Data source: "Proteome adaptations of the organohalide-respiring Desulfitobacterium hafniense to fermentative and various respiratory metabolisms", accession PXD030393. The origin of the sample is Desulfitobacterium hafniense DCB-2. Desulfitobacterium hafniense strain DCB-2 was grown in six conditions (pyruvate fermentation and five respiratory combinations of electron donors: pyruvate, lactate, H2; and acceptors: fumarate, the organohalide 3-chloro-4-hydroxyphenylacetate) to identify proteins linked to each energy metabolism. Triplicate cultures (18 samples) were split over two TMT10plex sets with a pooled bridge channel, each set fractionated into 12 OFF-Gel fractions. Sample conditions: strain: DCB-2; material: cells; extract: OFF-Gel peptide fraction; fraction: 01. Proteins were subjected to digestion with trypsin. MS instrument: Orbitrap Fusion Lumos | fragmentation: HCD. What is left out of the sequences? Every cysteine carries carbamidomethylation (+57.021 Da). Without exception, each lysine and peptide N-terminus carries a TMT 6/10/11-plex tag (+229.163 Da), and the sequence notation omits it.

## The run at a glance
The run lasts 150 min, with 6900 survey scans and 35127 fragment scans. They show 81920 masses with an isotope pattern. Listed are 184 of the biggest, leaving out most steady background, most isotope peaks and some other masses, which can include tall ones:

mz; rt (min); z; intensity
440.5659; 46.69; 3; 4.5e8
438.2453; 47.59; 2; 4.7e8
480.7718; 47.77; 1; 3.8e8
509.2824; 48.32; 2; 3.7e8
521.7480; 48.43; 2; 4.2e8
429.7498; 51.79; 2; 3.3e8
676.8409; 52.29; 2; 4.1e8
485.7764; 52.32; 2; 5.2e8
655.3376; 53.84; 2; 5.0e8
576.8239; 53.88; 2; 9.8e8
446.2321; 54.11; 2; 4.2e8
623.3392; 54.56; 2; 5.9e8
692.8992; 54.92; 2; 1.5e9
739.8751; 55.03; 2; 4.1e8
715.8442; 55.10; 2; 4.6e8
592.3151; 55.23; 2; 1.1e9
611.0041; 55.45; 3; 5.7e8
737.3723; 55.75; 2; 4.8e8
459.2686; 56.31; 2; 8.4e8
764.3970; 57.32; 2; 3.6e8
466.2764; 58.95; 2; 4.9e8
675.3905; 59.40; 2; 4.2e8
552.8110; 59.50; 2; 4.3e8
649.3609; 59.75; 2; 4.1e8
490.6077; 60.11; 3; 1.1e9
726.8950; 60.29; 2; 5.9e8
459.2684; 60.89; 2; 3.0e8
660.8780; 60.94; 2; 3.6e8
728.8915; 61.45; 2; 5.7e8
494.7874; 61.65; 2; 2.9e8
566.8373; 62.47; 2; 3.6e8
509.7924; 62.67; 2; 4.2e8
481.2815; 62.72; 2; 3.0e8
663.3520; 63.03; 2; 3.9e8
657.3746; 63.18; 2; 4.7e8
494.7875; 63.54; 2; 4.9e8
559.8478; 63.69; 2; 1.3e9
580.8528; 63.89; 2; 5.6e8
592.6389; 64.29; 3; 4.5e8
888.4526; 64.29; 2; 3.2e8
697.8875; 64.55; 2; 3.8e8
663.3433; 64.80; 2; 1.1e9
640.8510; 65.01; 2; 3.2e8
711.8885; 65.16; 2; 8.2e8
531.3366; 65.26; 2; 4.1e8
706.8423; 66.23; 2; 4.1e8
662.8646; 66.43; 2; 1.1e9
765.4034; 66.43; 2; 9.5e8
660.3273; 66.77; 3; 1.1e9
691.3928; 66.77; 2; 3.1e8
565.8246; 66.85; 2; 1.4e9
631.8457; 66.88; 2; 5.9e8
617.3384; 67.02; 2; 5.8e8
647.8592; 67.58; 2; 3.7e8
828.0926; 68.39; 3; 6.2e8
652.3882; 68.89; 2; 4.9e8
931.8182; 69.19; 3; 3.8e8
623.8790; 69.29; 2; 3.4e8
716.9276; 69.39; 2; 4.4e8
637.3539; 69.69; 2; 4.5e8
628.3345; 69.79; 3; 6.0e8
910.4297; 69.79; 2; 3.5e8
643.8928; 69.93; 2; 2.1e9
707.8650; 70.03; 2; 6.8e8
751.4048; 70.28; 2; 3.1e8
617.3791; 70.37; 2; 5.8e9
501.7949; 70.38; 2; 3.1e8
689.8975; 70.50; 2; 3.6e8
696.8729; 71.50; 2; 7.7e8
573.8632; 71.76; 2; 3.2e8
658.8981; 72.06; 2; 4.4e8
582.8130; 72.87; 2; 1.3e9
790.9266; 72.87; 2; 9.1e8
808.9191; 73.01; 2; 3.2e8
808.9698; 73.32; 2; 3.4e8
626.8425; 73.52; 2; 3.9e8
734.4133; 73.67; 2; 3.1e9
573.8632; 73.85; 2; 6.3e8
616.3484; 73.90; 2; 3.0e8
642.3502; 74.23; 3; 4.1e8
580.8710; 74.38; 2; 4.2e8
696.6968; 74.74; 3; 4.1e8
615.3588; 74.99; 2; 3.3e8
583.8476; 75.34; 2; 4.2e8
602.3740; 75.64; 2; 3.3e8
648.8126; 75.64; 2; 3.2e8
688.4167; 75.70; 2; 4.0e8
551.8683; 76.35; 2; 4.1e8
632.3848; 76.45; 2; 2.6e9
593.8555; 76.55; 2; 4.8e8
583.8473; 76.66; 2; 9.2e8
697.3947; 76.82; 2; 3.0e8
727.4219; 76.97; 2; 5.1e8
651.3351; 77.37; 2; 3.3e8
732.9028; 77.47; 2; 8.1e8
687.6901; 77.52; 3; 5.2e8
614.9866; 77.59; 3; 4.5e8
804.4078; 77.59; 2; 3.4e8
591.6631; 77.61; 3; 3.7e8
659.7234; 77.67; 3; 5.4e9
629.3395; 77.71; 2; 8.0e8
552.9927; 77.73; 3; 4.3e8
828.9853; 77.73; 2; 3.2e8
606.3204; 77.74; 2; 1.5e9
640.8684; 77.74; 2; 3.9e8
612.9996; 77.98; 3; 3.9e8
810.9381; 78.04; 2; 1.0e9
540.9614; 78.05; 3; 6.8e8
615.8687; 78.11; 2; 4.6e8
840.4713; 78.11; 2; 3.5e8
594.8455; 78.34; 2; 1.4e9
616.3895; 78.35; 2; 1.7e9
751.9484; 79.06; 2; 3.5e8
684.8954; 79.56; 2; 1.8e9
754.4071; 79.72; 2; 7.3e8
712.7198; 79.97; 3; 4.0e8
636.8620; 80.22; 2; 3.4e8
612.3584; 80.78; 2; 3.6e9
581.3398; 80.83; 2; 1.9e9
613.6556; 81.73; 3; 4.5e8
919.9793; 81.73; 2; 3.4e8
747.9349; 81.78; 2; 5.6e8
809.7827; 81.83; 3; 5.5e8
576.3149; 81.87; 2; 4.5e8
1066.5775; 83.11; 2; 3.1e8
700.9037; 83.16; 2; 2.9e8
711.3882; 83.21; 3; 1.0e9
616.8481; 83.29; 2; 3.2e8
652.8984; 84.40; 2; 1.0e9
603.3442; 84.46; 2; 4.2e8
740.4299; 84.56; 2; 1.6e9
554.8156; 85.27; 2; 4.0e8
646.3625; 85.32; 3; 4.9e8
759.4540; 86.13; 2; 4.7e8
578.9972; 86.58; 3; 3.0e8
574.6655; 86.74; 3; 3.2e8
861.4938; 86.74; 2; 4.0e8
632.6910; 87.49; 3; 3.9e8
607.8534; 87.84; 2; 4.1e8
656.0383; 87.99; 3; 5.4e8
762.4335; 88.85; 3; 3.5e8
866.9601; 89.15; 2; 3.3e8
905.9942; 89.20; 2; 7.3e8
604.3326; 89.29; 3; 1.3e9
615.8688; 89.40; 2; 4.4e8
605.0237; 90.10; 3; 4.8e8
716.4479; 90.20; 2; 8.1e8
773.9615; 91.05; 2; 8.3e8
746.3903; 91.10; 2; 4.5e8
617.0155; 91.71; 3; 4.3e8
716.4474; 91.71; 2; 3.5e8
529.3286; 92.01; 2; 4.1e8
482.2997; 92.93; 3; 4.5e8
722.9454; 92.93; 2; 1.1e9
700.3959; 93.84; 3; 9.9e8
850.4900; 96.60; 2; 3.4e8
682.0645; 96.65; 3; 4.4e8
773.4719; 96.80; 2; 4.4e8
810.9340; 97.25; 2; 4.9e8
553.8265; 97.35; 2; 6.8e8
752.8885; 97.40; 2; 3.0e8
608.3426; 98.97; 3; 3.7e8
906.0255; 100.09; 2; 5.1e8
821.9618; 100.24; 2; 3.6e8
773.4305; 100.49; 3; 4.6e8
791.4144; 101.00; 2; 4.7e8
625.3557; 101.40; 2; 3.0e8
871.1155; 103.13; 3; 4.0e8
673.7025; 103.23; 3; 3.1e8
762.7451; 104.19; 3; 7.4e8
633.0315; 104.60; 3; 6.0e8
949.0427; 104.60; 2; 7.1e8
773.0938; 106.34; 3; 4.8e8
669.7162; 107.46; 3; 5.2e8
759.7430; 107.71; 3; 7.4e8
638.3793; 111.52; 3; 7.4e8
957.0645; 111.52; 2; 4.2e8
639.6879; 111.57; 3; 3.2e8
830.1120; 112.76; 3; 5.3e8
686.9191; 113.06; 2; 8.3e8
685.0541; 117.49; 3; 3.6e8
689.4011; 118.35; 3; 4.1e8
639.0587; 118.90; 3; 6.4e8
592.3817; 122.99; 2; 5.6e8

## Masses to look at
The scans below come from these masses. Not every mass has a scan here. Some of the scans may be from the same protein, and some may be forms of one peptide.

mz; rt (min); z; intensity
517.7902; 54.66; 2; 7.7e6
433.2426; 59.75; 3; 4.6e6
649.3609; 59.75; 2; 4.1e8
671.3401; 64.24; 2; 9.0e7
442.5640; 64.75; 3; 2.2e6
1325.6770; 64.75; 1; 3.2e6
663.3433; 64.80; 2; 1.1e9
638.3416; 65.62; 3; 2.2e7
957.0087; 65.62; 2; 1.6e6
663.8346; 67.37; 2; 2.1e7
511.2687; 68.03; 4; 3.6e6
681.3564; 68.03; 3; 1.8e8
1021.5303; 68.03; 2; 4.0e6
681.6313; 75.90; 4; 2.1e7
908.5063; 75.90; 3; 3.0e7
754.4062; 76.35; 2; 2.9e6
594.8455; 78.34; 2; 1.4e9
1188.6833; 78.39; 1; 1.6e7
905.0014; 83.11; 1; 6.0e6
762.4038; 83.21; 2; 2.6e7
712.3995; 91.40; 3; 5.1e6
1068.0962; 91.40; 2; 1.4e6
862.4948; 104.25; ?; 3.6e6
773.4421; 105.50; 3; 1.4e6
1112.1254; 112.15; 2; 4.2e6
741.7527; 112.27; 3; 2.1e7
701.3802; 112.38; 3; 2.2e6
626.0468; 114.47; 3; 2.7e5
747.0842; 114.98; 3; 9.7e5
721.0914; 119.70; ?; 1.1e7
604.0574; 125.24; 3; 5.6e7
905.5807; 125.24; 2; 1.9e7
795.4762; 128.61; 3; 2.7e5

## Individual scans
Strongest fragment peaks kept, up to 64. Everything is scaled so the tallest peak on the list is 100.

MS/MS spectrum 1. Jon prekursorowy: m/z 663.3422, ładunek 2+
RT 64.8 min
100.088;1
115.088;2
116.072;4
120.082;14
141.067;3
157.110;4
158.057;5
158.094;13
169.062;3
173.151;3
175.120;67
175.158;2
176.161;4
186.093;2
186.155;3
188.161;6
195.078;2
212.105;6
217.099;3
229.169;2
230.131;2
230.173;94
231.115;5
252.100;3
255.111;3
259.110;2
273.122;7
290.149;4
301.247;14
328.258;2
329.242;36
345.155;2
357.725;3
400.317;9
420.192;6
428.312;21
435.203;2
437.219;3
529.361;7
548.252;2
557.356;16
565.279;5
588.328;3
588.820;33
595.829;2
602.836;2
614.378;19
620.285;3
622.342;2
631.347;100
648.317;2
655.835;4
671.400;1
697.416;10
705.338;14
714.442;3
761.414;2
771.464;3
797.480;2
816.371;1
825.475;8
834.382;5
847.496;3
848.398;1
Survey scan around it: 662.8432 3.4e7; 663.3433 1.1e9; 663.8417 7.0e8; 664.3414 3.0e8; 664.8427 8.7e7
Putative IDs: {"VVEGM(+15.99)QFDR": "99%"}
Protein: Chaperonin GroEL (groEL, B8FNT7)
Annotation:
mz,ion
120.082,imm. F
157.110,y1-H2O+
158.094,y1-NH3+
175.120,y1+
230.173,intact tag
273.122,y2-NH3+
290.149,y2+
301.247,a1+
329.242,b1+
400.317,a2+
420.192,y3-NH3+
428.312,b2+
437.219,y3+
529.361,a3+
548.252,y4-NH3+
557.356,b3+
565.279,y4+
614.378,b4+
631.347,p-CH4SO++
648.317,y5-CH4SO+
697.416,b5-CH4SO+
705.338,y6-CH4SO+
761.414,b5+
825.475,b6-CH4SO+
834.382,y7-CH4SO+

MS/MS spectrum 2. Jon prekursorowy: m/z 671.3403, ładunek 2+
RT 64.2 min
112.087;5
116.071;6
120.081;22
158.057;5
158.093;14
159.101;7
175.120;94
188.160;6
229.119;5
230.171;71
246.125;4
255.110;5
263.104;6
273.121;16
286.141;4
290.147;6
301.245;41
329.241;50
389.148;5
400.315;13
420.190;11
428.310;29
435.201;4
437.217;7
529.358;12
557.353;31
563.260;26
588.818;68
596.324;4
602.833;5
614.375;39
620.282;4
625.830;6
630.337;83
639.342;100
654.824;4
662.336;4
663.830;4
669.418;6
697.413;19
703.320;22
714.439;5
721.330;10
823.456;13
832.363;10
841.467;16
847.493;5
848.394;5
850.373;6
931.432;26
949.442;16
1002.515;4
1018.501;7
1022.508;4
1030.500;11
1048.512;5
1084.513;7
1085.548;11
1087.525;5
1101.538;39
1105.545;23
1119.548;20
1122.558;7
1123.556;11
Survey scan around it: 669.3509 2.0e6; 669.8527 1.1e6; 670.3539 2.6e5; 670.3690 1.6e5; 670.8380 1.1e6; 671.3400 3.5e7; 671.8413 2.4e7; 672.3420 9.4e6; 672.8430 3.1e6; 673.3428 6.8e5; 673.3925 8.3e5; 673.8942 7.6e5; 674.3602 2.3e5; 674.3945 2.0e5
Compared with scan 1, the neutral mass is about 16.00 Da heavier. Shared peaks include that scan's b1+, b2+, b3+, b4+, y1+, y2+ and y3+.
Putative IDs: {"VVEGM(+31.99)QFDR": "90%"}
Protein: Chaperonin GroEL (groEL, B8FNT7)
Annotation:
mz,ion
112.087,imm. R-NH3
120.081,imm. F
158.093,y1-NH3+
175.120,y1+
230.171,intact tag
273.121,y2-NH3+
286.141,internal-VEG
290.147,y2+
301.245,a1+
329.241,b1+
400.315,a2+
420.190,y3-NH3+
428.310,b2+
437.217,y3+
529.358,a3+
557.353,b3+
614.375,b4+
662.336,p-H2O++

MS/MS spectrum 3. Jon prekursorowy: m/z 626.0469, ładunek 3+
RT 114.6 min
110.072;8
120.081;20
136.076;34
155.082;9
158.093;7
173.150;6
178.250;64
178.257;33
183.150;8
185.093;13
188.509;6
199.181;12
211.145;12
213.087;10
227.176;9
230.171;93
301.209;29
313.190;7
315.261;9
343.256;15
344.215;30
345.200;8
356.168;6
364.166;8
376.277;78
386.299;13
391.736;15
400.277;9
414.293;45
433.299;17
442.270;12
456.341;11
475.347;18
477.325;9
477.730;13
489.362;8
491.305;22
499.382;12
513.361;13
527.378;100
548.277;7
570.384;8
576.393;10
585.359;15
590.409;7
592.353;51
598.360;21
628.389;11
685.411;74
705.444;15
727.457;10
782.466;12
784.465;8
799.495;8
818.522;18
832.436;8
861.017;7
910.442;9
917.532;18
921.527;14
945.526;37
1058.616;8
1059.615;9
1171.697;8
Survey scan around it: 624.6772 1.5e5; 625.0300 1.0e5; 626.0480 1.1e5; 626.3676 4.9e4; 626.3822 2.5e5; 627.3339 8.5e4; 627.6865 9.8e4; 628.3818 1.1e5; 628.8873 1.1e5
Putative IDs: {"ILNDPYILITDK": "99%"}
Protein: Chaperonin GroEL (groEL, B8FNT7)
Annotation:
mz,ion
136.076,imm. Y
230.171,intact tag
315.261,a1+
343.256,b1+
344.215,y4-H2O++
376.277,y1+
456.341,b2+
491.305,y2+
570.384,b3+
592.353,y3+
685.411,b4+
705.444,y4+
782.466,b5+
818.522,y5+
917.532,a6+
945.526,b6+
1058.616,b7+
1059.615,b7+ isotope
1171.697,b8+

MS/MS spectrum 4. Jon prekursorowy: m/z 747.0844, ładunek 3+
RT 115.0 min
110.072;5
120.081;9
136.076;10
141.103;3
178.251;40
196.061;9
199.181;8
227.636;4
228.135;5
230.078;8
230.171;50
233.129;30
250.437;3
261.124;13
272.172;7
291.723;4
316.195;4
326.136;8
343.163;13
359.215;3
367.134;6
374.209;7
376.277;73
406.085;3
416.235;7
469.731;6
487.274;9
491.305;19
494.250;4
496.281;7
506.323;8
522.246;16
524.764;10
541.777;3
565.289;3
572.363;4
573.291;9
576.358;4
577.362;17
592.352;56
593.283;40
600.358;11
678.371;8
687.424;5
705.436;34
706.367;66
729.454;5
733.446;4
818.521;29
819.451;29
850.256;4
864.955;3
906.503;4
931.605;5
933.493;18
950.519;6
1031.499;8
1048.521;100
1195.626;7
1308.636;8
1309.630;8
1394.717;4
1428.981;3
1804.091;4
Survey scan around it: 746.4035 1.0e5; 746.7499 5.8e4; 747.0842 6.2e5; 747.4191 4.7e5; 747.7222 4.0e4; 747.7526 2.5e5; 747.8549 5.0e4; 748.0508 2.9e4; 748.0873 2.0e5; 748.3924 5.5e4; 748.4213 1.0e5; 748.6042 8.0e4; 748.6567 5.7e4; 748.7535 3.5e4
Compared with scan 3, this peptide measures about 363.11 Da heavier. Shared peaks include scan 3's y1+, y2+, y3+, y4+ and y5+. Moved by the same mass: that scan's b1+ to 706.367 (b4+ here), b2+ to 819.451 (b5+ here), b3+ to 933.493 (b6+ here), b4+ to 1048.521 (b7+ here), b6+ to 1308.636 (b9+ here).
Putative IDs: {"M(+31.99)EAILNDPYILITDK": "85%"}
Protein: Chaperonin GroEL (groEL, B8FNT7)
Annotation:
mz,ion
136.076,imm. Y
228.135,internal-LN
230.078,internal-ND
230.171,intact tag
233.129,internal-PY-CO
261.124,internal-PY
343.163,internal-LND
374.209,internal-PYI
376.277,y1+
491.305,y2+
494.250,a2+
522.246,b2+
565.289,a3+
592.352,y3+
593.283,b3+
678.371,a4+
687.424,y4-H2O+
705.436,y4+
706.367,b4+
818.521,y5+
819.451,b5+
931.605,y6+
933.493,b6+
1031.499,b7-NH3+
1048.521,b7+
1308.636,b9+
1309.630,b9+ isotope

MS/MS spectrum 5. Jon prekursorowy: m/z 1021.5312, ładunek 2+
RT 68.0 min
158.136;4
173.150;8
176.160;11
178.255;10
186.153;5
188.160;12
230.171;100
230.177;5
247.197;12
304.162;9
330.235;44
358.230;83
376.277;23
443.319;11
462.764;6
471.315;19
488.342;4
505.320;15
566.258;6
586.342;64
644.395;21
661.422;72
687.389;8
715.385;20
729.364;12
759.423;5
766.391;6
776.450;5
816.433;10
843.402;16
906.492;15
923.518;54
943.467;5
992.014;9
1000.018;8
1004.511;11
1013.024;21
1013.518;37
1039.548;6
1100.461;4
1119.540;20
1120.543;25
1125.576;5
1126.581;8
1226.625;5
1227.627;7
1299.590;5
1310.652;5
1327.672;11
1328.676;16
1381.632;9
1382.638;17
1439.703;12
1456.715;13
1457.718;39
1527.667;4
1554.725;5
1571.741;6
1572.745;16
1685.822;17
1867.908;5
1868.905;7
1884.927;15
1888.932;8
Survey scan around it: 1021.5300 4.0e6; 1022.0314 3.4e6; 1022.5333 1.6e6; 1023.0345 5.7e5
Putative IDs: {"QIDETTSDFDREK": "99%"}
Protein: Chaperonin GroEL (groEL, B8FNT7)
Annotation:
mz,ion
230.171,intact tag
330.235,a1+
358.230,b1+
376.277,y1+
443.319,a2+
471.315,b2+
505.320,y2+
586.342,b3+
644.395,y3-NH3+
661.422,y3+
687.389,a4+
715.385,b4+
759.423,y4-NH3+
776.450,y4+
816.433,b5+
906.492,y5-NH3+
923.518,y5+
1004.511,b7+
1013.024,p-NH3++
1013.518,p-NH3++ isotope
1119.540,b8+
1120.543,b8+ isotope
1125.576,y7+
1226.625,y8+
1227.627,y8+ isotope
1310.652,y9-NH3+
1327.672,y9+
1328.676,y9+ isotope
1381.632,b10+
1456.715,y10+
1554.725,y11-NH3+
1571.741,y11+

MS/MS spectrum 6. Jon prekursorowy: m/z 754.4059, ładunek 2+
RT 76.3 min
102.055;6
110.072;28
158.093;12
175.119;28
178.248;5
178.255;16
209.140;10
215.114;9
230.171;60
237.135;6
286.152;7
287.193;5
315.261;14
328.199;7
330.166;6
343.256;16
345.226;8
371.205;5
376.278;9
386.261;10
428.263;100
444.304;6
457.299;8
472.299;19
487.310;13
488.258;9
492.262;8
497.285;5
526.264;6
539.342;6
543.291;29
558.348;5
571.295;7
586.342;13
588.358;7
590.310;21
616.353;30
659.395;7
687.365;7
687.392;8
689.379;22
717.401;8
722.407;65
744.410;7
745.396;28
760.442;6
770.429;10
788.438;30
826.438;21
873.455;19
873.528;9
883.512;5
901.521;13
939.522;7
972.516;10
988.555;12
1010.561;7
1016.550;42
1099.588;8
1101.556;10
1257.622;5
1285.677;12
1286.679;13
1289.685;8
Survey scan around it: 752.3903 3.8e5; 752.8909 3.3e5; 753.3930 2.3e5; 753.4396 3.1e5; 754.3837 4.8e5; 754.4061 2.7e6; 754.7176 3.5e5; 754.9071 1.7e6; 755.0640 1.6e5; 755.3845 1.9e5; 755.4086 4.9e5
Putative IDs: {"LENTTIDM(+15.99)LGR": "99%"}
Protein: Chaperonin GroEL (groEL, B8FNT7)
Annotation:
mz,ion
102.055,imm. E
158.093,y1-NH3+
175.119,y1+
215.114,y2-NH3+
230.171,intact tag
315.261,a1+
328.199,y3-NH3+
330.166,internal-TID
343.256,b1+
345.226,y3+
428.263,y4-CH4SO+
444.304,a2+
472.299,b2+
492.262,y4+
543.291,y5-CH4SO+
558.348,a3+
586.342,b3+
659.395,a4+
687.392,b4+
722.407,p-CH4SO++
745.396,p-H2O++
760.442,a5+
770.429,b5-H2O+
788.438,b5+
873.528,a6+
883.512,b6-H2O+
901.521,b6+
972.516,y9-CH4SO+
988.555,a7+
1016.550,b7+
1099.588,b8-CH4SO+
1101.556,y10-CH4SO+

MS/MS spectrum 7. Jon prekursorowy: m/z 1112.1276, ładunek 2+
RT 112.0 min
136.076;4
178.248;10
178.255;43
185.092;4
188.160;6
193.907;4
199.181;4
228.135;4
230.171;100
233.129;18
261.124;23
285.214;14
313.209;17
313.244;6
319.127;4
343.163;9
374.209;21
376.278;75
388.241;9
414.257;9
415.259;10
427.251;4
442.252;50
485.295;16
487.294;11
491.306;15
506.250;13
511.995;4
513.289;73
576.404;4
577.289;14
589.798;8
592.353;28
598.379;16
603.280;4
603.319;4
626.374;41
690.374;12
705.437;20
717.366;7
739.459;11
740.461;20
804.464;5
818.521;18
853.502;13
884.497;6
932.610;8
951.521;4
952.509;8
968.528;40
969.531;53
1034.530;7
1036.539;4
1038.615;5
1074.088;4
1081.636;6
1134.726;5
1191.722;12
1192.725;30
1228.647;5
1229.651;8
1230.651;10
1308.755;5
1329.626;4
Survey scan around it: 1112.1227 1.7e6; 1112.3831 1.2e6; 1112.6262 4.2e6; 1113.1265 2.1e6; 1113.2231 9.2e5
Against scan 4, the neutral mass is about 15.99 Da lighter. Recurring here: that scan's y1+, y2+, y3+, y4+ and y5+. Moved by the same mass: scan 4's b2+ to 506.250, b3+ to 577.289, b4+ to 690.374.
Putative IDs: {"M(+15.99)EAILNDPYILITDK": "99%"}
Protein: Chaperonin GroEL (groEL, B8FNT7)
Annotation:
mz,ion
136.076,imm. Y
230.171,intact tag
343.163,internal-LND
374.209,internal-PYI
376.278,y1+
442.252,b2-CH4SO+
487.294,internal-PYIL
491.306,y2+
506.250,b2+
513.289,b3-CH4SO+
577.289,b3+
592.353,y3+
626.374,b4-CH4SO+
690.374,b4+
705.437,y4+
739.459,b5-CH4SO+
818.521,y5+
853.502,b6-CH4SO+
968.528,b7-CH4SO+
1191.722,y8+
1228.647,b9-CH4SO+
1229.651,b9-CH4SO+ isotope
1230.651,b9-CH4SO+ 2nd isotope

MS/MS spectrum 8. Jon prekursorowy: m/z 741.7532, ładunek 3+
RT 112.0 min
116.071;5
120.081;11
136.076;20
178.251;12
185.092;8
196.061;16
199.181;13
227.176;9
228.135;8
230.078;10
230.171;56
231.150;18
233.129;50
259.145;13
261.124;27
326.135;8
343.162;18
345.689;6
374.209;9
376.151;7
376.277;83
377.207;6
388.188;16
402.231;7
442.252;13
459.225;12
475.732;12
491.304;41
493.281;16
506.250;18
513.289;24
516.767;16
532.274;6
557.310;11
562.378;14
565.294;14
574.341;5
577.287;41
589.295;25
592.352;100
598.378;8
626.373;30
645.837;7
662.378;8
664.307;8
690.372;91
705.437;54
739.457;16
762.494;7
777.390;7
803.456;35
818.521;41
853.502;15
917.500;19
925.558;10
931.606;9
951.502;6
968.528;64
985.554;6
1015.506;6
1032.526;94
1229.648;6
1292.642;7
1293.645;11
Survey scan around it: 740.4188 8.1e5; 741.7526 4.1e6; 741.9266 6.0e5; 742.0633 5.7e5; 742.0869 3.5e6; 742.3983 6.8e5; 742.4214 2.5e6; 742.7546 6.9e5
The same neutral mass as scan 7, in a different charge state and at about the same time. The peaks in common include that scan's b2+, b3+, b4+, y1+, y2+, y3+, y4+ and y5+.
Putative IDs: {"M(+15.99)EAILNDPYILITDK": "99%"}
Protein: Chaperonin GroEL (groEL, B8FNT7)
Annotation:
mz,ion
136.076,imm. Y
199.181,internal-IL-CO
227.176,internal-IL
228.135,internal-LN
230.078,internal-ND
230.171,intact tag
233.129,internal-PY-CO
261.124,internal-PY
343.162,internal-LND
374.209,internal-PYI
376.151,internal-DPY
376.277,y1+
377.207,b1+
442.252,b2-CH4SO+
491.304,y2+
506.250,b2+
513.289,b3-CH4SO+
574.341,y3-H2O+
577.287,b3+
592.352,y3+
626.373,b4-CH4SO+
662.378,a4+
690.372,b4+
705.437,y4+
739.457,b5-CH4SO+
803.456,b5+
818.521,y5+
853.502,b6-CH4SO+
917.500,b6+
931.606,y6+
968.528,b7-CH4SO+
1015.506,b7-NH3+
1032.526,b7+
1292.642,b9+
1293.645,b9+ isotope

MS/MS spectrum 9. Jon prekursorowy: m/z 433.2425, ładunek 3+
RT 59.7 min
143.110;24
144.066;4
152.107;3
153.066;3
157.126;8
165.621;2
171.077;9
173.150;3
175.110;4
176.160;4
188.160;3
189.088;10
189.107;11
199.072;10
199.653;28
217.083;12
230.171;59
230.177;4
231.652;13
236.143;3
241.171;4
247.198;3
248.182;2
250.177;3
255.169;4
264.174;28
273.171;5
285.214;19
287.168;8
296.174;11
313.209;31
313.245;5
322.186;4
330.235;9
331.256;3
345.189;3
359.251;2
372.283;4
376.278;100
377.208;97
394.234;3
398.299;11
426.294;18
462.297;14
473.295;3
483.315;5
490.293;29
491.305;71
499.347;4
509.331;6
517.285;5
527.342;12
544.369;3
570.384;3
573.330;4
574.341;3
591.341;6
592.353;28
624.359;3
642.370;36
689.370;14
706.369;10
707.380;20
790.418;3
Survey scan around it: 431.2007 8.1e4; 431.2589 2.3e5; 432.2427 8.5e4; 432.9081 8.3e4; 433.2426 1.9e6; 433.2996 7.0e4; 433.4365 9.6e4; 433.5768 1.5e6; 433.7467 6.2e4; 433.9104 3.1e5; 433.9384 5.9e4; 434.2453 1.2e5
Putative IDs: {"M(+15.99)ITDTDK": "99%"}
Protein: Chaperonin GroEL (groEL, B8FNT7)
Annotation:
mz,ion
189.088,internal-TD-CO
199.072,internal-TD-H2O
217.083,internal-TD
230.171,intact tag
345.189,y4-H2O++
359.251,y1-NH3+
376.278,y1+
377.208,b1+
426.294,b2-CH4SO+
462.297,a2+
473.295,y2-H2O+
490.293,b2+
491.305,y2+
527.342,b3-CH4SO+
573.330,b3-H2O+
574.341,y3-H2O+
591.341,b3+
592.353,y3+
642.370,b4-CH4SO+
689.370,y4-H2O+
706.369,b4+
707.380,y4+
790.418,y5-H2O+

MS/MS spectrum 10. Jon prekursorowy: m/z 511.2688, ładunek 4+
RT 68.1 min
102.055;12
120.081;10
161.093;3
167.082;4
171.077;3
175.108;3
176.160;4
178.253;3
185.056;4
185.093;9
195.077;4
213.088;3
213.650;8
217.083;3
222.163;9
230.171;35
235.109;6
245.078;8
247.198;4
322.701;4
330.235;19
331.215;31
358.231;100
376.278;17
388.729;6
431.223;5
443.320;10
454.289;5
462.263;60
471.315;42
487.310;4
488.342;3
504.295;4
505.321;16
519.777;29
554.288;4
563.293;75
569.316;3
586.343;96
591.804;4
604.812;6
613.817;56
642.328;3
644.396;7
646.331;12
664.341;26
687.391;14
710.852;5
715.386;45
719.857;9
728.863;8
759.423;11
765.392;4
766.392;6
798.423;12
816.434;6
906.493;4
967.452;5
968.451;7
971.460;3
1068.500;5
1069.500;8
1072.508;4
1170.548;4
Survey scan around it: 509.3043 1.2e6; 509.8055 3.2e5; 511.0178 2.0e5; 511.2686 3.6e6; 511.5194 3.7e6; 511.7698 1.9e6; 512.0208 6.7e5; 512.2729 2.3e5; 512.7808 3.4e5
The same neutral mass as scan 5, at another charge and at about the same time. Shared peaks include that scan's b1+, b2+, b3+, b4+, b5+, y1+ and y2+.
Putative IDs: {"QIDETTSDFDREK": "99%"}
Protein: Chaperonin GroEL (groEL, B8FNT7)
Annotation:
mz,ion
102.055,imm. E
120.081,imm. F
217.083,internal-DE-CO
230.171,intact tag
245.078,internal-DE
322.701,y3-NH3++
330.235,a1+
331.215,y3++
358.231,b1+
376.278,y1+
388.729,y4++
443.320,a2+
454.289,b2-NH3+
462.263,y5++
471.315,b2+
487.310,y2-H2O+
505.321,y2+
519.777,y6++
554.288,y7-H2O++
563.293,y7++
569.316,b3-NH3+
586.343,b3+
604.812,y8-H2O++
613.817,y8++
644.396,y3-NH3+
664.341,y9++
687.391,a4+
715.386,b4+
719.857,y10-H2O++
728.863,y10++
759.423,y4-NH3+
798.423,b5-H2O+
816.434,b5+
906.493,y5-NH3+

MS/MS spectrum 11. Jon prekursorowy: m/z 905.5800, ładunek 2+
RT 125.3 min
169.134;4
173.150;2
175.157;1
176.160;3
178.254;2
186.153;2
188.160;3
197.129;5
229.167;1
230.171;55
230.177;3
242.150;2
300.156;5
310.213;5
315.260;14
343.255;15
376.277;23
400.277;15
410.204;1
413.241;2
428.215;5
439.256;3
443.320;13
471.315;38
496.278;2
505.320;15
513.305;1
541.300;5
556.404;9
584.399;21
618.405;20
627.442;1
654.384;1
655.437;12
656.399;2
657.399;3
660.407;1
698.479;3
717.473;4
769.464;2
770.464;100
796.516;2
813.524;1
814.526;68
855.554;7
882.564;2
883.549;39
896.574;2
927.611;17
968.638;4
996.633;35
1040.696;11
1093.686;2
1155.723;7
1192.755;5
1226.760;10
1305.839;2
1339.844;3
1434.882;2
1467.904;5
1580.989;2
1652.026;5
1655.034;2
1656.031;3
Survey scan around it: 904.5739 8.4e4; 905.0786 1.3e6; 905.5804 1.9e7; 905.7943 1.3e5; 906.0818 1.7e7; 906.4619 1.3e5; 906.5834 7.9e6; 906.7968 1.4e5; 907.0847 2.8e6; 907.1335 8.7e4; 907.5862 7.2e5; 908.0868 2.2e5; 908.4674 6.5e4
Putative IDs: {"IGAIADILPVLEK": "99%"}
Protein: Chaperonin GroEL (groEL, B8FNT7)
Annotation:
mz,ion
169.134,internal-PV-CO
197.129,internal-PV
230.171,intact tag
242.150,internal-GAI
300.156,internal-IAD
310.213,internal-LPV
315.260,a1+
343.255,b1+
376.277,y1+
400.277,b2+
413.241,internal-IADI
439.256,internal-DILP
443.320,a3+
471.315,b3+
505.320,y2+
556.404,a4+
584.399,b4+
618.405,y3+
627.442,a5+
655.437,b5+
717.473,y4+
770.464,b6+
796.516,y5-H2O+
814.526,y5+
855.554,a7+
883.549,b7+
896.574,p-H2O++
927.611,y6+
968.638,a8+
996.633,b8+
1040.696,y7+
1093.686,b9+
1155.723,y8+
1192.755,b10+
1226.760,y9+
1305.839,b11+
1339.844,y10+
1434.882,b12+
1467.904,y12+

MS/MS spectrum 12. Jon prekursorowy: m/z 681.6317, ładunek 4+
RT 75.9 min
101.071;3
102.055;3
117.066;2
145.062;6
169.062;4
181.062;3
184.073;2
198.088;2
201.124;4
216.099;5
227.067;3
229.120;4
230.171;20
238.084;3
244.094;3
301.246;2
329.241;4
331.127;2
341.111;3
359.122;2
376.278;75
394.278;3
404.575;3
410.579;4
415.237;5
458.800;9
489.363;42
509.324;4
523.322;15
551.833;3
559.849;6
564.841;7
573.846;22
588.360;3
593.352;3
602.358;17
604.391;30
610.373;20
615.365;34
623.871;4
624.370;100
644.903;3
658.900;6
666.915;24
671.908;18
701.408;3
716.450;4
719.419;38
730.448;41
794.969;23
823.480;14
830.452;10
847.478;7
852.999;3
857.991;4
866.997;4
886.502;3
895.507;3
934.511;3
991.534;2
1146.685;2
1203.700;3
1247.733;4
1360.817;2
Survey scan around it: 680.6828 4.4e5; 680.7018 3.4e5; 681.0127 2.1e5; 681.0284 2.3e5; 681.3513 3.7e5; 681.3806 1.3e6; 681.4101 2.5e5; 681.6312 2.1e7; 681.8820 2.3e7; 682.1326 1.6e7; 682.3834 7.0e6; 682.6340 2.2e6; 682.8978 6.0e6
Putative IDs: {"VTKEETTIVEGSGSQDDIK": "99%"}
Protein: Chaperonin GroEL (groEL, B8FNT7)
Annotation:
mz,ion
101.071,imm. Q
102.055,imm. E
117.066,internal-GS-CO
145.062,internal-GS
198.088,internal-SQ-H2O
201.124,internal-VE-CO
216.099,internal-SQ
229.120,internal-VE
230.171,intact tag
244.094,internal-QD
301.246,a1+
329.241,b1+
331.127,internal-SQD
359.122,internal-QDD
376.278,y1+
394.278,b3++
415.237,y5-H2O++
458.800,b4++
489.363,y2+
523.322,b5++
564.841,b6-H2O++
573.846,b6++
588.360,internal-TKE
604.391,y3+
615.365,b7-H2O++
624.370,b7++
671.908,b8-H2O++
701.408,y4-H2O+
719.419,y4+
730.448,b9++
794.969,b10++
823.480,b11++
830.452,y5-NH3+
847.478,y5+
857.991,b12-H2O++
866.997,b12++
886.502,b13-H2O++
895.507,b13++
934.511,y6+
991.534,y7+
1146.685,b6+
1247.733,b7+
1360.817,b8+

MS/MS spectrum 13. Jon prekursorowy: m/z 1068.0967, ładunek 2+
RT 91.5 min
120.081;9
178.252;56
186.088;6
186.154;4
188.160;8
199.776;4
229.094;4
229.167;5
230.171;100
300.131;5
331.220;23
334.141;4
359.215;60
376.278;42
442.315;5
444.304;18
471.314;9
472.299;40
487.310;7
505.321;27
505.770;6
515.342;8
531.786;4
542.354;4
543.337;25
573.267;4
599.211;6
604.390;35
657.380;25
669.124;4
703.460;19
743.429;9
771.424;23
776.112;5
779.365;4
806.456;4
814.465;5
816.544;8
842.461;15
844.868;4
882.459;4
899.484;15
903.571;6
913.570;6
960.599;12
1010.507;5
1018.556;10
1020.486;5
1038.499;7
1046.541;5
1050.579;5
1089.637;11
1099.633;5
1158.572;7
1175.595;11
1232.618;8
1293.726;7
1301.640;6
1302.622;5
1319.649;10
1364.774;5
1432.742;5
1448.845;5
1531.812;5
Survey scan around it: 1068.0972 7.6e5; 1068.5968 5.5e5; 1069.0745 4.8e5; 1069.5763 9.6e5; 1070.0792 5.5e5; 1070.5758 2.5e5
Putative IDs: {"Q(+0.98)IANNAGFEGSIVVEK": "99%"}
Protein: Chaperonin GroEL (groEL, B8FNT7)
Annotation:
mz,ion
120.081,imm. F
186.088,internal-AN
229.094,internal-NN
230.171,intact tag
300.131,internal-ANN
331.220,a1+
334.141,internal-GFE
359.215,b1+
376.278,y1+
444.304,a2+
472.299,b2+
487.310,y2-H2O+
505.321,y2+
515.342,a3+
543.337,b3+
604.390,y3+
657.380,b4+
703.460,y4+
743.429,a5+
771.424,b5+
814.465,a6+
816.544,y5+
842.461,b6+
882.459,b7-NH3+
899.484,b7+
903.571,y6+
960.599,y7+
1089.637,y8+
1158.572,b9-NH3+
1175.595,b9+
1232.618,b10+
1293.726,y10+
1301.640,b11-H2O+
1302.622,b11-NH3+
1319.649,b11+
1364.774,y11+
1432.742,b12+
1531.812,b13+

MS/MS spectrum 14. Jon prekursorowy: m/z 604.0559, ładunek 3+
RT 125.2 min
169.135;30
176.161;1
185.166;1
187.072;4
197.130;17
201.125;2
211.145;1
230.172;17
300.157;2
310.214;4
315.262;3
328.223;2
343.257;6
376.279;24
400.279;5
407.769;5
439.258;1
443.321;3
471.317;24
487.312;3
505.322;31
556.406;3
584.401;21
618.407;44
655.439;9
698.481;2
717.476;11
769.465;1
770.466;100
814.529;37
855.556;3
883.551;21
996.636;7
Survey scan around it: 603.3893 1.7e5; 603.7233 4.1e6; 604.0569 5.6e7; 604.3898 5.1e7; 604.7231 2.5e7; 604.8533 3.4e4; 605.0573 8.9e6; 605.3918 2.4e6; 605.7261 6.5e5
The same neutral mass as scan 11, at another charge and at about the same time. Shared peaks include scan 11's b6+, b7+, b8+, y1+, y2+, y3+, y4+ and y5+.
Putative IDs: {"IGAIADILPVLEK": "99%"}
Protein: Chaperonin GroEL (groEL, B8FNT7)
Annotation:
mz,ion
169.135,internal-PV-CO
187.072,internal-AD
197.130,internal-PV
211.145,internal-LP
230.172,intact tag
300.157,internal-IAD
310.214,internal-LPV
315.262,a1+
343.257,b1+
376.279,y1+
400.279,b2+
407.769,y5++
439.258,internal-DILP
443.321,a3+
471.317,b3+
487.312,y2-H2O+
505.322,y2+
556.406,a4+
584.401,b4+
618.407,y3+
655.439,b5+
717.476,y4+
770.466,b6+
814.529,y5+
855.556,a7+
883.551,b7+
996.636,b8+

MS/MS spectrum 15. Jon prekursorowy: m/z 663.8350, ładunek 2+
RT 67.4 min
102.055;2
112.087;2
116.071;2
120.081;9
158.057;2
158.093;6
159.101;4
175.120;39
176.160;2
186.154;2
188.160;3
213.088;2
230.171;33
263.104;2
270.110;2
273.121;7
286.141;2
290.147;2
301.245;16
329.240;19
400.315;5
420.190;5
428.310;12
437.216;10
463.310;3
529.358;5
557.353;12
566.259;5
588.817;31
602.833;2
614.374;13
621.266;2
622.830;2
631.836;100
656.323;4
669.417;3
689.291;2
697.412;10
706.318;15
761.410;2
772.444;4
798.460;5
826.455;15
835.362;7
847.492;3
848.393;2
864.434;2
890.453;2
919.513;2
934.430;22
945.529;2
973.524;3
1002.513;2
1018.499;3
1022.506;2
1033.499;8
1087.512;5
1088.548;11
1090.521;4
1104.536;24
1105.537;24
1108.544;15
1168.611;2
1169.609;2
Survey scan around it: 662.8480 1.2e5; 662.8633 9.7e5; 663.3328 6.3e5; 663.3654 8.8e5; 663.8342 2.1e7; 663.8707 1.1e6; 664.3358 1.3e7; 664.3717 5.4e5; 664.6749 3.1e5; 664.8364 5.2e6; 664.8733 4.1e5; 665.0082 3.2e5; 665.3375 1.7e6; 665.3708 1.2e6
Relative to scan 1, the neutral mass is about 0.99 Da heavier. Shared peaks include that scan's b1+, b2+, b3+, b4+, b5+, y1+, y2+ and y3+. Shifted by that mass: that scan's y4+ to 566.259.
Putative IDs: {"VVEGM(+15.99)Q(+0.98)FDR": "99%"}
Protein: Chaperonin GroEL (groEL, B8FNT7)
Annotation:
mz,ion
102.055,imm. E
112.087,imm. R-NH3
120.081,imm. F
158.093,y1-NH3+
175.120,y1+
230.171,intact tag
273.121,y2-NH3+
286.141,internal-VEG
290.147,y2+
301.245,a1+
329.240,b1+
400.315,a2+
420.190,y3-NH3+
428.310,b2+
437.216,y3+
529.358,a3+
557.353,b3+
566.259,y4+
614.374,b4+
631.836,p-CH4SO++
697.412,b5-CH4SO+
706.318,y6-CH4SO+
761.410,b5+
826.455,b6-CH4SO+
835.362,y7-CH4SO+
890.453,b6+
934.430,y8-CH4SO+
973.524,b7-CH4SO+
1088.548,b8-CH4SO+

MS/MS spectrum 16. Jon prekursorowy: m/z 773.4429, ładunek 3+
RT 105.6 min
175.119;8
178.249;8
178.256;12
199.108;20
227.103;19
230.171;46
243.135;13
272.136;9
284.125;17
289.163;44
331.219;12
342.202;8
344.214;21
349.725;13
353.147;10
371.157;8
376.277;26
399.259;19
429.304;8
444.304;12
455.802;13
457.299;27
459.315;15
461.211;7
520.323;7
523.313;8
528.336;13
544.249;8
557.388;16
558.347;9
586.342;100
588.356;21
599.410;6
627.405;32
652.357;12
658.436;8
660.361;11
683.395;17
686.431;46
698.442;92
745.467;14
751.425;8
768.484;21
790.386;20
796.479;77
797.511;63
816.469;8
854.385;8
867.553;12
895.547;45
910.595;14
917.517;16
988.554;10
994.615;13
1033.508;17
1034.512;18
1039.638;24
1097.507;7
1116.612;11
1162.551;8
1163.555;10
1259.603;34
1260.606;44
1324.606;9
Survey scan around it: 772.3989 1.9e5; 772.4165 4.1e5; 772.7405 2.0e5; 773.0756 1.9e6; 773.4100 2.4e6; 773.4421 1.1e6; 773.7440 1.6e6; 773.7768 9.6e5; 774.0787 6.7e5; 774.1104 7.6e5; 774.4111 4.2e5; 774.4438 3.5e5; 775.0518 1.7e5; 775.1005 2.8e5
Putative IDs: {"LAGGVAVIQ(+0.98)VGAATEVEM(+15.99)K": "99%"}
Protein: Chaperonin GroEL (groEL, B8FNT7)
Annotation:
mz,ion
230.171,intact tag
342.202,internal-VIQ(+0.98)
376.277,y1+
459.315,y2-CH4SO+
523.313,y2+
528.336,b4+
588.356,y3-CH4SO+
599.410,a5+
627.405,b5+
652.357,y3+
698.442,b6+
751.425,y4+
797.511,b7+
816.469,y5-CH4SO+
910.595,b8+
917.517,y6-CH4SO+
988.554,y7-CH4SO+
1039.638,b9+
1116.612,y9-CH4SO+

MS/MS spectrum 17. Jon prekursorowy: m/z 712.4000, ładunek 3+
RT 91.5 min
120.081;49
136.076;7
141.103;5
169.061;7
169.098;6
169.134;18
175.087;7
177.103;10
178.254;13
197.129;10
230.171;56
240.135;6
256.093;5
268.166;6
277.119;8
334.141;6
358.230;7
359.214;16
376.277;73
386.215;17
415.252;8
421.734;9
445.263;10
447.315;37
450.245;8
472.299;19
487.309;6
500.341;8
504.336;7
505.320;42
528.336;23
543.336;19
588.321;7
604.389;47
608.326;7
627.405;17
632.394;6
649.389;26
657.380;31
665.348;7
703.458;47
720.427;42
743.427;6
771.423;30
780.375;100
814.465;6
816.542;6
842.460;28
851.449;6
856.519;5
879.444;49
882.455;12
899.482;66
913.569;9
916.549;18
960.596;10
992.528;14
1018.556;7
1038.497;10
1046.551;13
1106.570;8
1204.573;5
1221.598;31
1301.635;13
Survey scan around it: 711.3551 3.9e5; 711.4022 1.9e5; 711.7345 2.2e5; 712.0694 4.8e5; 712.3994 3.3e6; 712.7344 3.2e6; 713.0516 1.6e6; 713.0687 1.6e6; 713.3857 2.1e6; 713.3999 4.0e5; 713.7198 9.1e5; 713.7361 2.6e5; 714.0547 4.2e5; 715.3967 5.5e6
The same neutral mass as scan 13, in a different charge state and at about the same time. The peaks in common include scan 13's b6+, b7+, y1+, y2+, y3+, y4+, y5+ and y7+.
Putative IDs: {"Q(+0.98)IANNAGFEGSIVVEK": "98%"}
Protein: Chaperonin GroEL (groEL, B8FNT7)
Annotation:
mz,ion
120.081,imm. F
230.171,intact tag
277.119,internal-FE
334.141,internal-GFE
359.214,b1+
376.277,y1+
472.299,b2+
487.309,y2-H2O+
505.320,y2+
543.336,b3+
604.389,y3+
657.380,b4+
703.458,y4+
743.427,a5+
771.423,b5+
814.465,a6+
816.542,y5+
842.460,b6+
882.455,b7-NH3+
899.482,b7+
960.596,y7+
1018.556,a8+
1046.551,b8+
1301.635,b11-H2O+

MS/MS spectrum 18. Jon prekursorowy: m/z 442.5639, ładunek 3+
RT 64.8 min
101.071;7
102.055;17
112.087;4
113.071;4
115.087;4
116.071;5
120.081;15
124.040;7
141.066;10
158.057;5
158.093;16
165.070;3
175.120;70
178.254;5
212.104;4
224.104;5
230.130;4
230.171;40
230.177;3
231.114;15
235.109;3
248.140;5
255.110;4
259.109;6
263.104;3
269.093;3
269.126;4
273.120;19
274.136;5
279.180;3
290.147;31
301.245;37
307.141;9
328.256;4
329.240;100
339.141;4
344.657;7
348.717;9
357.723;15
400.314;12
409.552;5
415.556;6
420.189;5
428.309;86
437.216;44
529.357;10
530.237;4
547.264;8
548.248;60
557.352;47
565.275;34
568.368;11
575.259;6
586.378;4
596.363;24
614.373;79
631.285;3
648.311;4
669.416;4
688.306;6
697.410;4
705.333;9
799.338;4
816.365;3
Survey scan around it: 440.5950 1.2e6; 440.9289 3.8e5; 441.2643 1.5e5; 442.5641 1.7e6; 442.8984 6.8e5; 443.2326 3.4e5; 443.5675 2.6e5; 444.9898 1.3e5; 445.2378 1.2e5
The same neutral mass as scan 1, in a different charge state and at about the same time. Recurring here: scan 1's b1+, b2+, b3+, b4+, y1+, y2+, y3+ and y4+.
Putative IDs: {"VVEGM(+15.99)QFDR": "99%"}
Protein: Chaperonin GroEL (groEL, B8FNT7)
Annotation:
mz,ion
101.071,imm. Q
102.055,imm. E
112.087,imm. R-NH3
120.081,imm. F
158.093,y1-NH3+
175.120,y1+
230.171,intact tag
235.109,internal-FD-CO
263.104,internal-FD
273.120,y2-NH3+
274.136,y4-H2O++
290.147,y2+
301.245,a1+
329.240,b1+
400.314,a2+
420.189,y3-NH3+
428.309,b2+
437.216,y3+
529.357,a3+
547.264,y4-H2O+
548.248,y4-NH3+
557.352,b3+
565.275,y4+
586.378,a4+
596.363,b4-H2O+
614.373,b4+
648.311,y5-CH4SO+
697.410,b5-CH4SO+
705.333,y6-CH4SO+

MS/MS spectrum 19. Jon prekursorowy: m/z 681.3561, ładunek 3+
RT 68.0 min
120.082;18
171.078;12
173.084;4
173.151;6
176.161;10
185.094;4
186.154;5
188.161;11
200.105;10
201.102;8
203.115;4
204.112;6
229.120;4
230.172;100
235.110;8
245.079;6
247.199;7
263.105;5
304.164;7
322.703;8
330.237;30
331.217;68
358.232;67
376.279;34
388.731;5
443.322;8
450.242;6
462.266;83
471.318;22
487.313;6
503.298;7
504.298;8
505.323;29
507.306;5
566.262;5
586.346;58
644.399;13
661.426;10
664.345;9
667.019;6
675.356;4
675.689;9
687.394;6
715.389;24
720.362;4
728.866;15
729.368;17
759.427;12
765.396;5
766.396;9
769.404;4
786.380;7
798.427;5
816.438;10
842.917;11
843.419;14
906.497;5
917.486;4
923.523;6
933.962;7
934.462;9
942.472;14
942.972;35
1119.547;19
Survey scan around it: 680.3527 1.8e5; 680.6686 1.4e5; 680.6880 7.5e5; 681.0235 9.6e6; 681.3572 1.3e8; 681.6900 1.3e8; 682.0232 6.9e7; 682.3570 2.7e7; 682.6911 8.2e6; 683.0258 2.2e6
The same neutral mass as scan 10, at another charge and at about the same time. Recurring here: scan 10's b5+, y1+, y2+, y3++, y4++, y5++, y9++ and y10++.
Putative IDs: {"QIDETTSDFDREK": "99%"}
Protein: Chaperonin GroEL (groEL, B8FNT7)
Annotation:
mz,ion
120.082,imm. F
229.120,internal-ID
230.172,intact tag
235.110,internal-DF-CO
245.079,internal-DE
263.105,internal-DF
322.703,y3-NH3++
330.237,a1+
331.217,y3++
358.232,b1+
376.279,y1+
388.731,y4++
443.322,a2+
462.266,y5++
471.318,b2+
487.313,y2-H2O+
505.323,y2+
586.346,b3+
644.399,y3-NH3+
661.426,y3+
664.345,y9++
675.356,p-H2O+++
675.689,p-NH3+++
687.394,a4+
715.389,b4+
728.866,y10++
729.368,y10++ isotope
759.427,y4-NH3+
786.380,y11++
798.427,b5-H2O+
816.438,b5+
842.917,y12++
843.419,y12++ isotope
906.497,y5-NH3+
917.486,b6+
923.523,y5+
1119.547,b8+

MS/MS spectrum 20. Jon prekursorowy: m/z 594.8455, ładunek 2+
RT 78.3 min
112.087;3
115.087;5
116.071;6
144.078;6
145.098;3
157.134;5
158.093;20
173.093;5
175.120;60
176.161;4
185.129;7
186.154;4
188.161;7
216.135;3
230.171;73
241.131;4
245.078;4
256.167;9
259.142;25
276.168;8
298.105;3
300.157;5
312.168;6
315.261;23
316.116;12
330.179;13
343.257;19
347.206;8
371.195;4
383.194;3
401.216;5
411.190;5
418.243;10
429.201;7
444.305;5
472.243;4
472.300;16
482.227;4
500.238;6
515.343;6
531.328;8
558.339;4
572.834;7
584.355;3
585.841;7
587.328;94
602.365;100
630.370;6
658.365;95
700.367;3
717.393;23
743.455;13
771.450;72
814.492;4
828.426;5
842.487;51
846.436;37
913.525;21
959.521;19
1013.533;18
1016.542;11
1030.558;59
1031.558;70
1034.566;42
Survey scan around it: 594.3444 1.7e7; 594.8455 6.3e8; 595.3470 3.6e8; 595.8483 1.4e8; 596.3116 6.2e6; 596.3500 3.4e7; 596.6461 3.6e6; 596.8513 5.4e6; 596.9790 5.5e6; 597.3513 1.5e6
Putative IDs: {"IEDALAATR": "99%"}
Protein: Chaperonin GroEL (groEL, B8FNT7)
Annotation:
mz,ion
112.087,imm. R-NH3
145.098,internal-AT-CO
157.134,internal-AL-CO
158.093,y1-NH3+
173.093,internal-AT
175.120,y1+
185.129,internal-AL
230.171,intact tag
245.078,internal-ED
256.167,internal-ALA
259.142,y2-NH3+
276.168,y2+
298.105,internal-EDA-H2O
300.157,internal-DAL
315.261,a1+
316.116,internal-EDA
330.179,y3-NH3+
343.257,b1+
347.206,y3+
371.195,internal-DALA
401.216,y4-NH3+
418.243,y4+
429.201,internal-EDAL
444.305,a2+
472.300,b2+
531.328,y5+
584.355,y6-H2O+
585.841,p-H2O++
587.328,b3+
602.365,y6+
630.370,a4+
658.365,b4+
700.367,y7-NH3+
717.393,y7+
743.455,a5+
771.450,b5+
814.492,a6+
828.426,y8-H2O+
842.487,b6+
846.436,y8+
913.525,b7+

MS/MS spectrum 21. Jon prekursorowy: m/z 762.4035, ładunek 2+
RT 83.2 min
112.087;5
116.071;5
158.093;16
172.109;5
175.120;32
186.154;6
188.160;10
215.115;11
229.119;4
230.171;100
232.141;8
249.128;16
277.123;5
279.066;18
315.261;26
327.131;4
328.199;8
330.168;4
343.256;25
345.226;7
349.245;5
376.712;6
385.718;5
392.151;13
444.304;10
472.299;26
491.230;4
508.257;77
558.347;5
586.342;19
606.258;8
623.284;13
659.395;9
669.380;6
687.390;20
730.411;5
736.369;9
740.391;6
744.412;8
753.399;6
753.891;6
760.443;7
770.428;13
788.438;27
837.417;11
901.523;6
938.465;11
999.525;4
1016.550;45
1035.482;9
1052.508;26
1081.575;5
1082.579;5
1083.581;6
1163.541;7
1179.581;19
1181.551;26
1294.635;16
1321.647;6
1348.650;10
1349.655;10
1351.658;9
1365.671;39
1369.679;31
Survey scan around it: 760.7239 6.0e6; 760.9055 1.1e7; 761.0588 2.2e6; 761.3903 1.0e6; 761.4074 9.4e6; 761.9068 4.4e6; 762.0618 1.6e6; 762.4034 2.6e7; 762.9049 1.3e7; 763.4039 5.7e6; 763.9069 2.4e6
Relative to scan 6, this peptide measures about 16.00 Da heavier. Shared peaks include that scan's b2+, b3+, b4+, b5+, b6+, b7+, y1+ and y3+. Moved by the same mass: scan 6's y4+ to 508.257.
Putative IDs: {"LENTTIDM(+31.99)LGR": "90%"}
Protein: Chaperonin GroEL (groEL, B8FNT7)
Annotation:
mz,ion
112.087,imm. R-NH3
158.093,y1-NH3+
175.120,y1+
215.115,y2-NH3+
229.119,internal-ID
230.171,intact tag
232.141,y2+
249.128,internal-M(+31.99)L-CO
277.123,internal-M(+31.99)L
279.066,internal-DM(+31.99)
315.261,a1+
328.199,y3-NH3+
330.168,internal-TID
343.256,b1+
345.226,y3+
392.151,internal-IDM(+31.99)
444.304,a2+
472.299,b2+
491.230,y4-NH3+
508.257,y4+
558.347,a3+
586.342,b3+
606.258,y5-NH3+
623.284,y5+
659.395,a4+
669.380,b4-H2O+
687.390,b4+
736.369,y6+
753.399,p-H2O++
753.891,p-NH3++
760.443,a5+
770.428,b5-H2O+
788.438,b5+
837.417,y7+
901.523,b6+
938.465,y8+
999.525,b7-NH3+
1016.550,b7+
1035.482,y9-NH3+
1052.508,y9+
1163.541,y10-H2O+
1179.581,b8+
1181.551,y10+

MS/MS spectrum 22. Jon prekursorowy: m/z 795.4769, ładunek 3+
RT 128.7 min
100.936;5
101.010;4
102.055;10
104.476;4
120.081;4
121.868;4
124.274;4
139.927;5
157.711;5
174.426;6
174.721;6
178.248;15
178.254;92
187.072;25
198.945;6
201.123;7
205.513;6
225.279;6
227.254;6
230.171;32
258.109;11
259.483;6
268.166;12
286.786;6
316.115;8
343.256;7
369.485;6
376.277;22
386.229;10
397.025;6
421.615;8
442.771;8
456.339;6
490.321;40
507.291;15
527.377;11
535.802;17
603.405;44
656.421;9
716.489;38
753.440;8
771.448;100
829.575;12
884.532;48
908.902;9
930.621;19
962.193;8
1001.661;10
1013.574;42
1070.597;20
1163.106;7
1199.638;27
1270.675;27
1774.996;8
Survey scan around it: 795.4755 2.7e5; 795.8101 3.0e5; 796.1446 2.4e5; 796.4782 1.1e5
Putative IDs: {"IIAEDIEGEALATLILNK": "99%"}
Protein: Chaperonin GroEL (groEL, B8FNT7)
Annotation:
mz,ion
102.055,imm. E
187.072,internal-EG
230.171,intact tag
258.109,internal-GEA
316.115,internal-AED
343.256,b1+
376.277,y1+
456.339,b2+
490.321,y2+
527.377,b3+
603.405,y3+
656.421,b4+
716.489,y4+
753.440,b5-H2O+
771.448,b5+
829.575,y5+
884.532,b6+
930.621,y6+
1001.661,y7+
1013.574,b7+
1070.597,b8+
1199.638,b9+
1270.675,b10+

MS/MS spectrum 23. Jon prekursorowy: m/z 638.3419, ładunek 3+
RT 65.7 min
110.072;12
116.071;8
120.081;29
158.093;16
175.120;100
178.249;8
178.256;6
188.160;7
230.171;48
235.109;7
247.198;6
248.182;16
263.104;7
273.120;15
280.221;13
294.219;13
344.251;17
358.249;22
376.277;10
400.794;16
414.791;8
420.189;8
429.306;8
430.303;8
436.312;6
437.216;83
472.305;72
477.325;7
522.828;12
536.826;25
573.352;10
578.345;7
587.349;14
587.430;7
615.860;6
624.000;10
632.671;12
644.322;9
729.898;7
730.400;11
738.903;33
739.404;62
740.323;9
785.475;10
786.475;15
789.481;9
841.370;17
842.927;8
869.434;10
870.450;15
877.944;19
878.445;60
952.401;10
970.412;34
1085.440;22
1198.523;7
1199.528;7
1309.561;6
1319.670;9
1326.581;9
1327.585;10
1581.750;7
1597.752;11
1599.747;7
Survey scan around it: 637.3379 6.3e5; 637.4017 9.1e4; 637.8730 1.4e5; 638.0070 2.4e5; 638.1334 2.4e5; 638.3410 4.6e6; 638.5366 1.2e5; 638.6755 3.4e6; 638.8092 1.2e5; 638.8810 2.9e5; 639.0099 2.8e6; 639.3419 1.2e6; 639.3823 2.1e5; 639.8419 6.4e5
Putative IDs: {"KQIDETTSDFDR": "99%"}
Protein: Chaperonin GroEL (groEL, B8FNT7)
Annotation:
mz,ion
120.081,imm. F
158.093,y1-NH3+
175.120,y1+
230.171,intact tag
235.109,internal-DF-CO
263.104,internal-DF
273.120,y2-NH3+
294.219,b1++
358.249,b2++
414.791,b3++
420.189,y3-NH3+
437.216,y3+
472.305,b4++
536.826,b5++
578.345,b6-H2O++
587.349,b6++
587.430,b1+
632.671,p-NH3+++
729.898,b9-H2O++
730.400,b9-H2O++ isotope
738.903,b9++
740.323,y6+
841.370,y7+
952.401,y8-H2O+
970.412,y8+
1085.440,y9+
1198.523,y10+
1199.528,y10+ isotope
1309.561,y11-NH3+
1326.581,y11+
1327.585,y11+ isotope

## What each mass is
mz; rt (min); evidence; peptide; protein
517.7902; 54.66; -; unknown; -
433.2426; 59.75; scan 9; M(+15.99)ITDTDK; groEL
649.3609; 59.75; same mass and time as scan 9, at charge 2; M(+15.99)ITDTDK; groEL
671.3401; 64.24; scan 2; VVEGM(+31.99)QFDR; groEL
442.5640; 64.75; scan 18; VVEGM(+15.99)QFDR; groEL
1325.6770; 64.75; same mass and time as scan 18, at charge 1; VVEGM(+15.99)QFDR; groEL
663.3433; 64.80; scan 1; VVEGM(+15.99)QFDR; groEL
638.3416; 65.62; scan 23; KQIDETTSDFDR; groEL
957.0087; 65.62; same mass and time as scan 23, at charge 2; KQIDETTSDFDR; groEL
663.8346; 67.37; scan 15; VVEGM(+15.99)Q(+0.98)FDR; groEL
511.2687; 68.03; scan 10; QIDETTSDFDREK; groEL
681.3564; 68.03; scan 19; QIDETTSDFDREK; groEL
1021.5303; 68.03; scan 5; QIDETTSDFDREK; groEL
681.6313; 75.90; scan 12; VTKEETTIVEGSGSQDDIK; groEL
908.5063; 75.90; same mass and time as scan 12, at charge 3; VTKEETTIVEGSGSQDDIK; groEL
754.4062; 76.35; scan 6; LENTTIDM(+15.99)LGR; groEL
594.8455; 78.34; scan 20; IEDALAATR; groEL
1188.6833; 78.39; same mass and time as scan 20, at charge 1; IEDALAATR; groEL
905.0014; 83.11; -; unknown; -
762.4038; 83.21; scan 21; LENTTIDM(+31.99)LGR; groEL
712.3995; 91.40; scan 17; Q(+0.98)IANNAGFEGSIVVEK; groEL
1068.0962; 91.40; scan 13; Q(+0.98)IANNAGFEGSIVVEK; groEL
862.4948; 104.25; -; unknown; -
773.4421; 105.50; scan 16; LAGGVAVIQ(+0.98)VGAATEVEM(+15.99)K; groEL
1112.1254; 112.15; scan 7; M(+15.99)EAILNDPYILITDK; groEL
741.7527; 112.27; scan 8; M(+15.99)EAILNDPYILITDK; groEL
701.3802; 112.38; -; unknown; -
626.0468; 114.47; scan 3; ILNDPYILITDK; groEL
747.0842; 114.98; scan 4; M(+31.99)EAILNDPYILITDK; groEL
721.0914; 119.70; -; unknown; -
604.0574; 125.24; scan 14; IGAIADILPVLEK; groEL
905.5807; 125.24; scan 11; IGAIADILPVLEK; groEL
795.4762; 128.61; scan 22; IIAEDIEGEALATLILNK; groEL

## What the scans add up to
- Scans 1, 2, 3, 4, 5, 6, 7, 8, 9, 10, 11, 12, 13, 14, 15, 16, 17, 18, 19, 20, 21, 22 and 23: 13 peptides of Chaperonin GroEL (groEL, B8FNT7). These scans cover residues 187-195, 202-223, 225-237, 247-264, 307-317, 323-341, 349-362, 370-388, 394-402 and 450-465 of its 544 residues.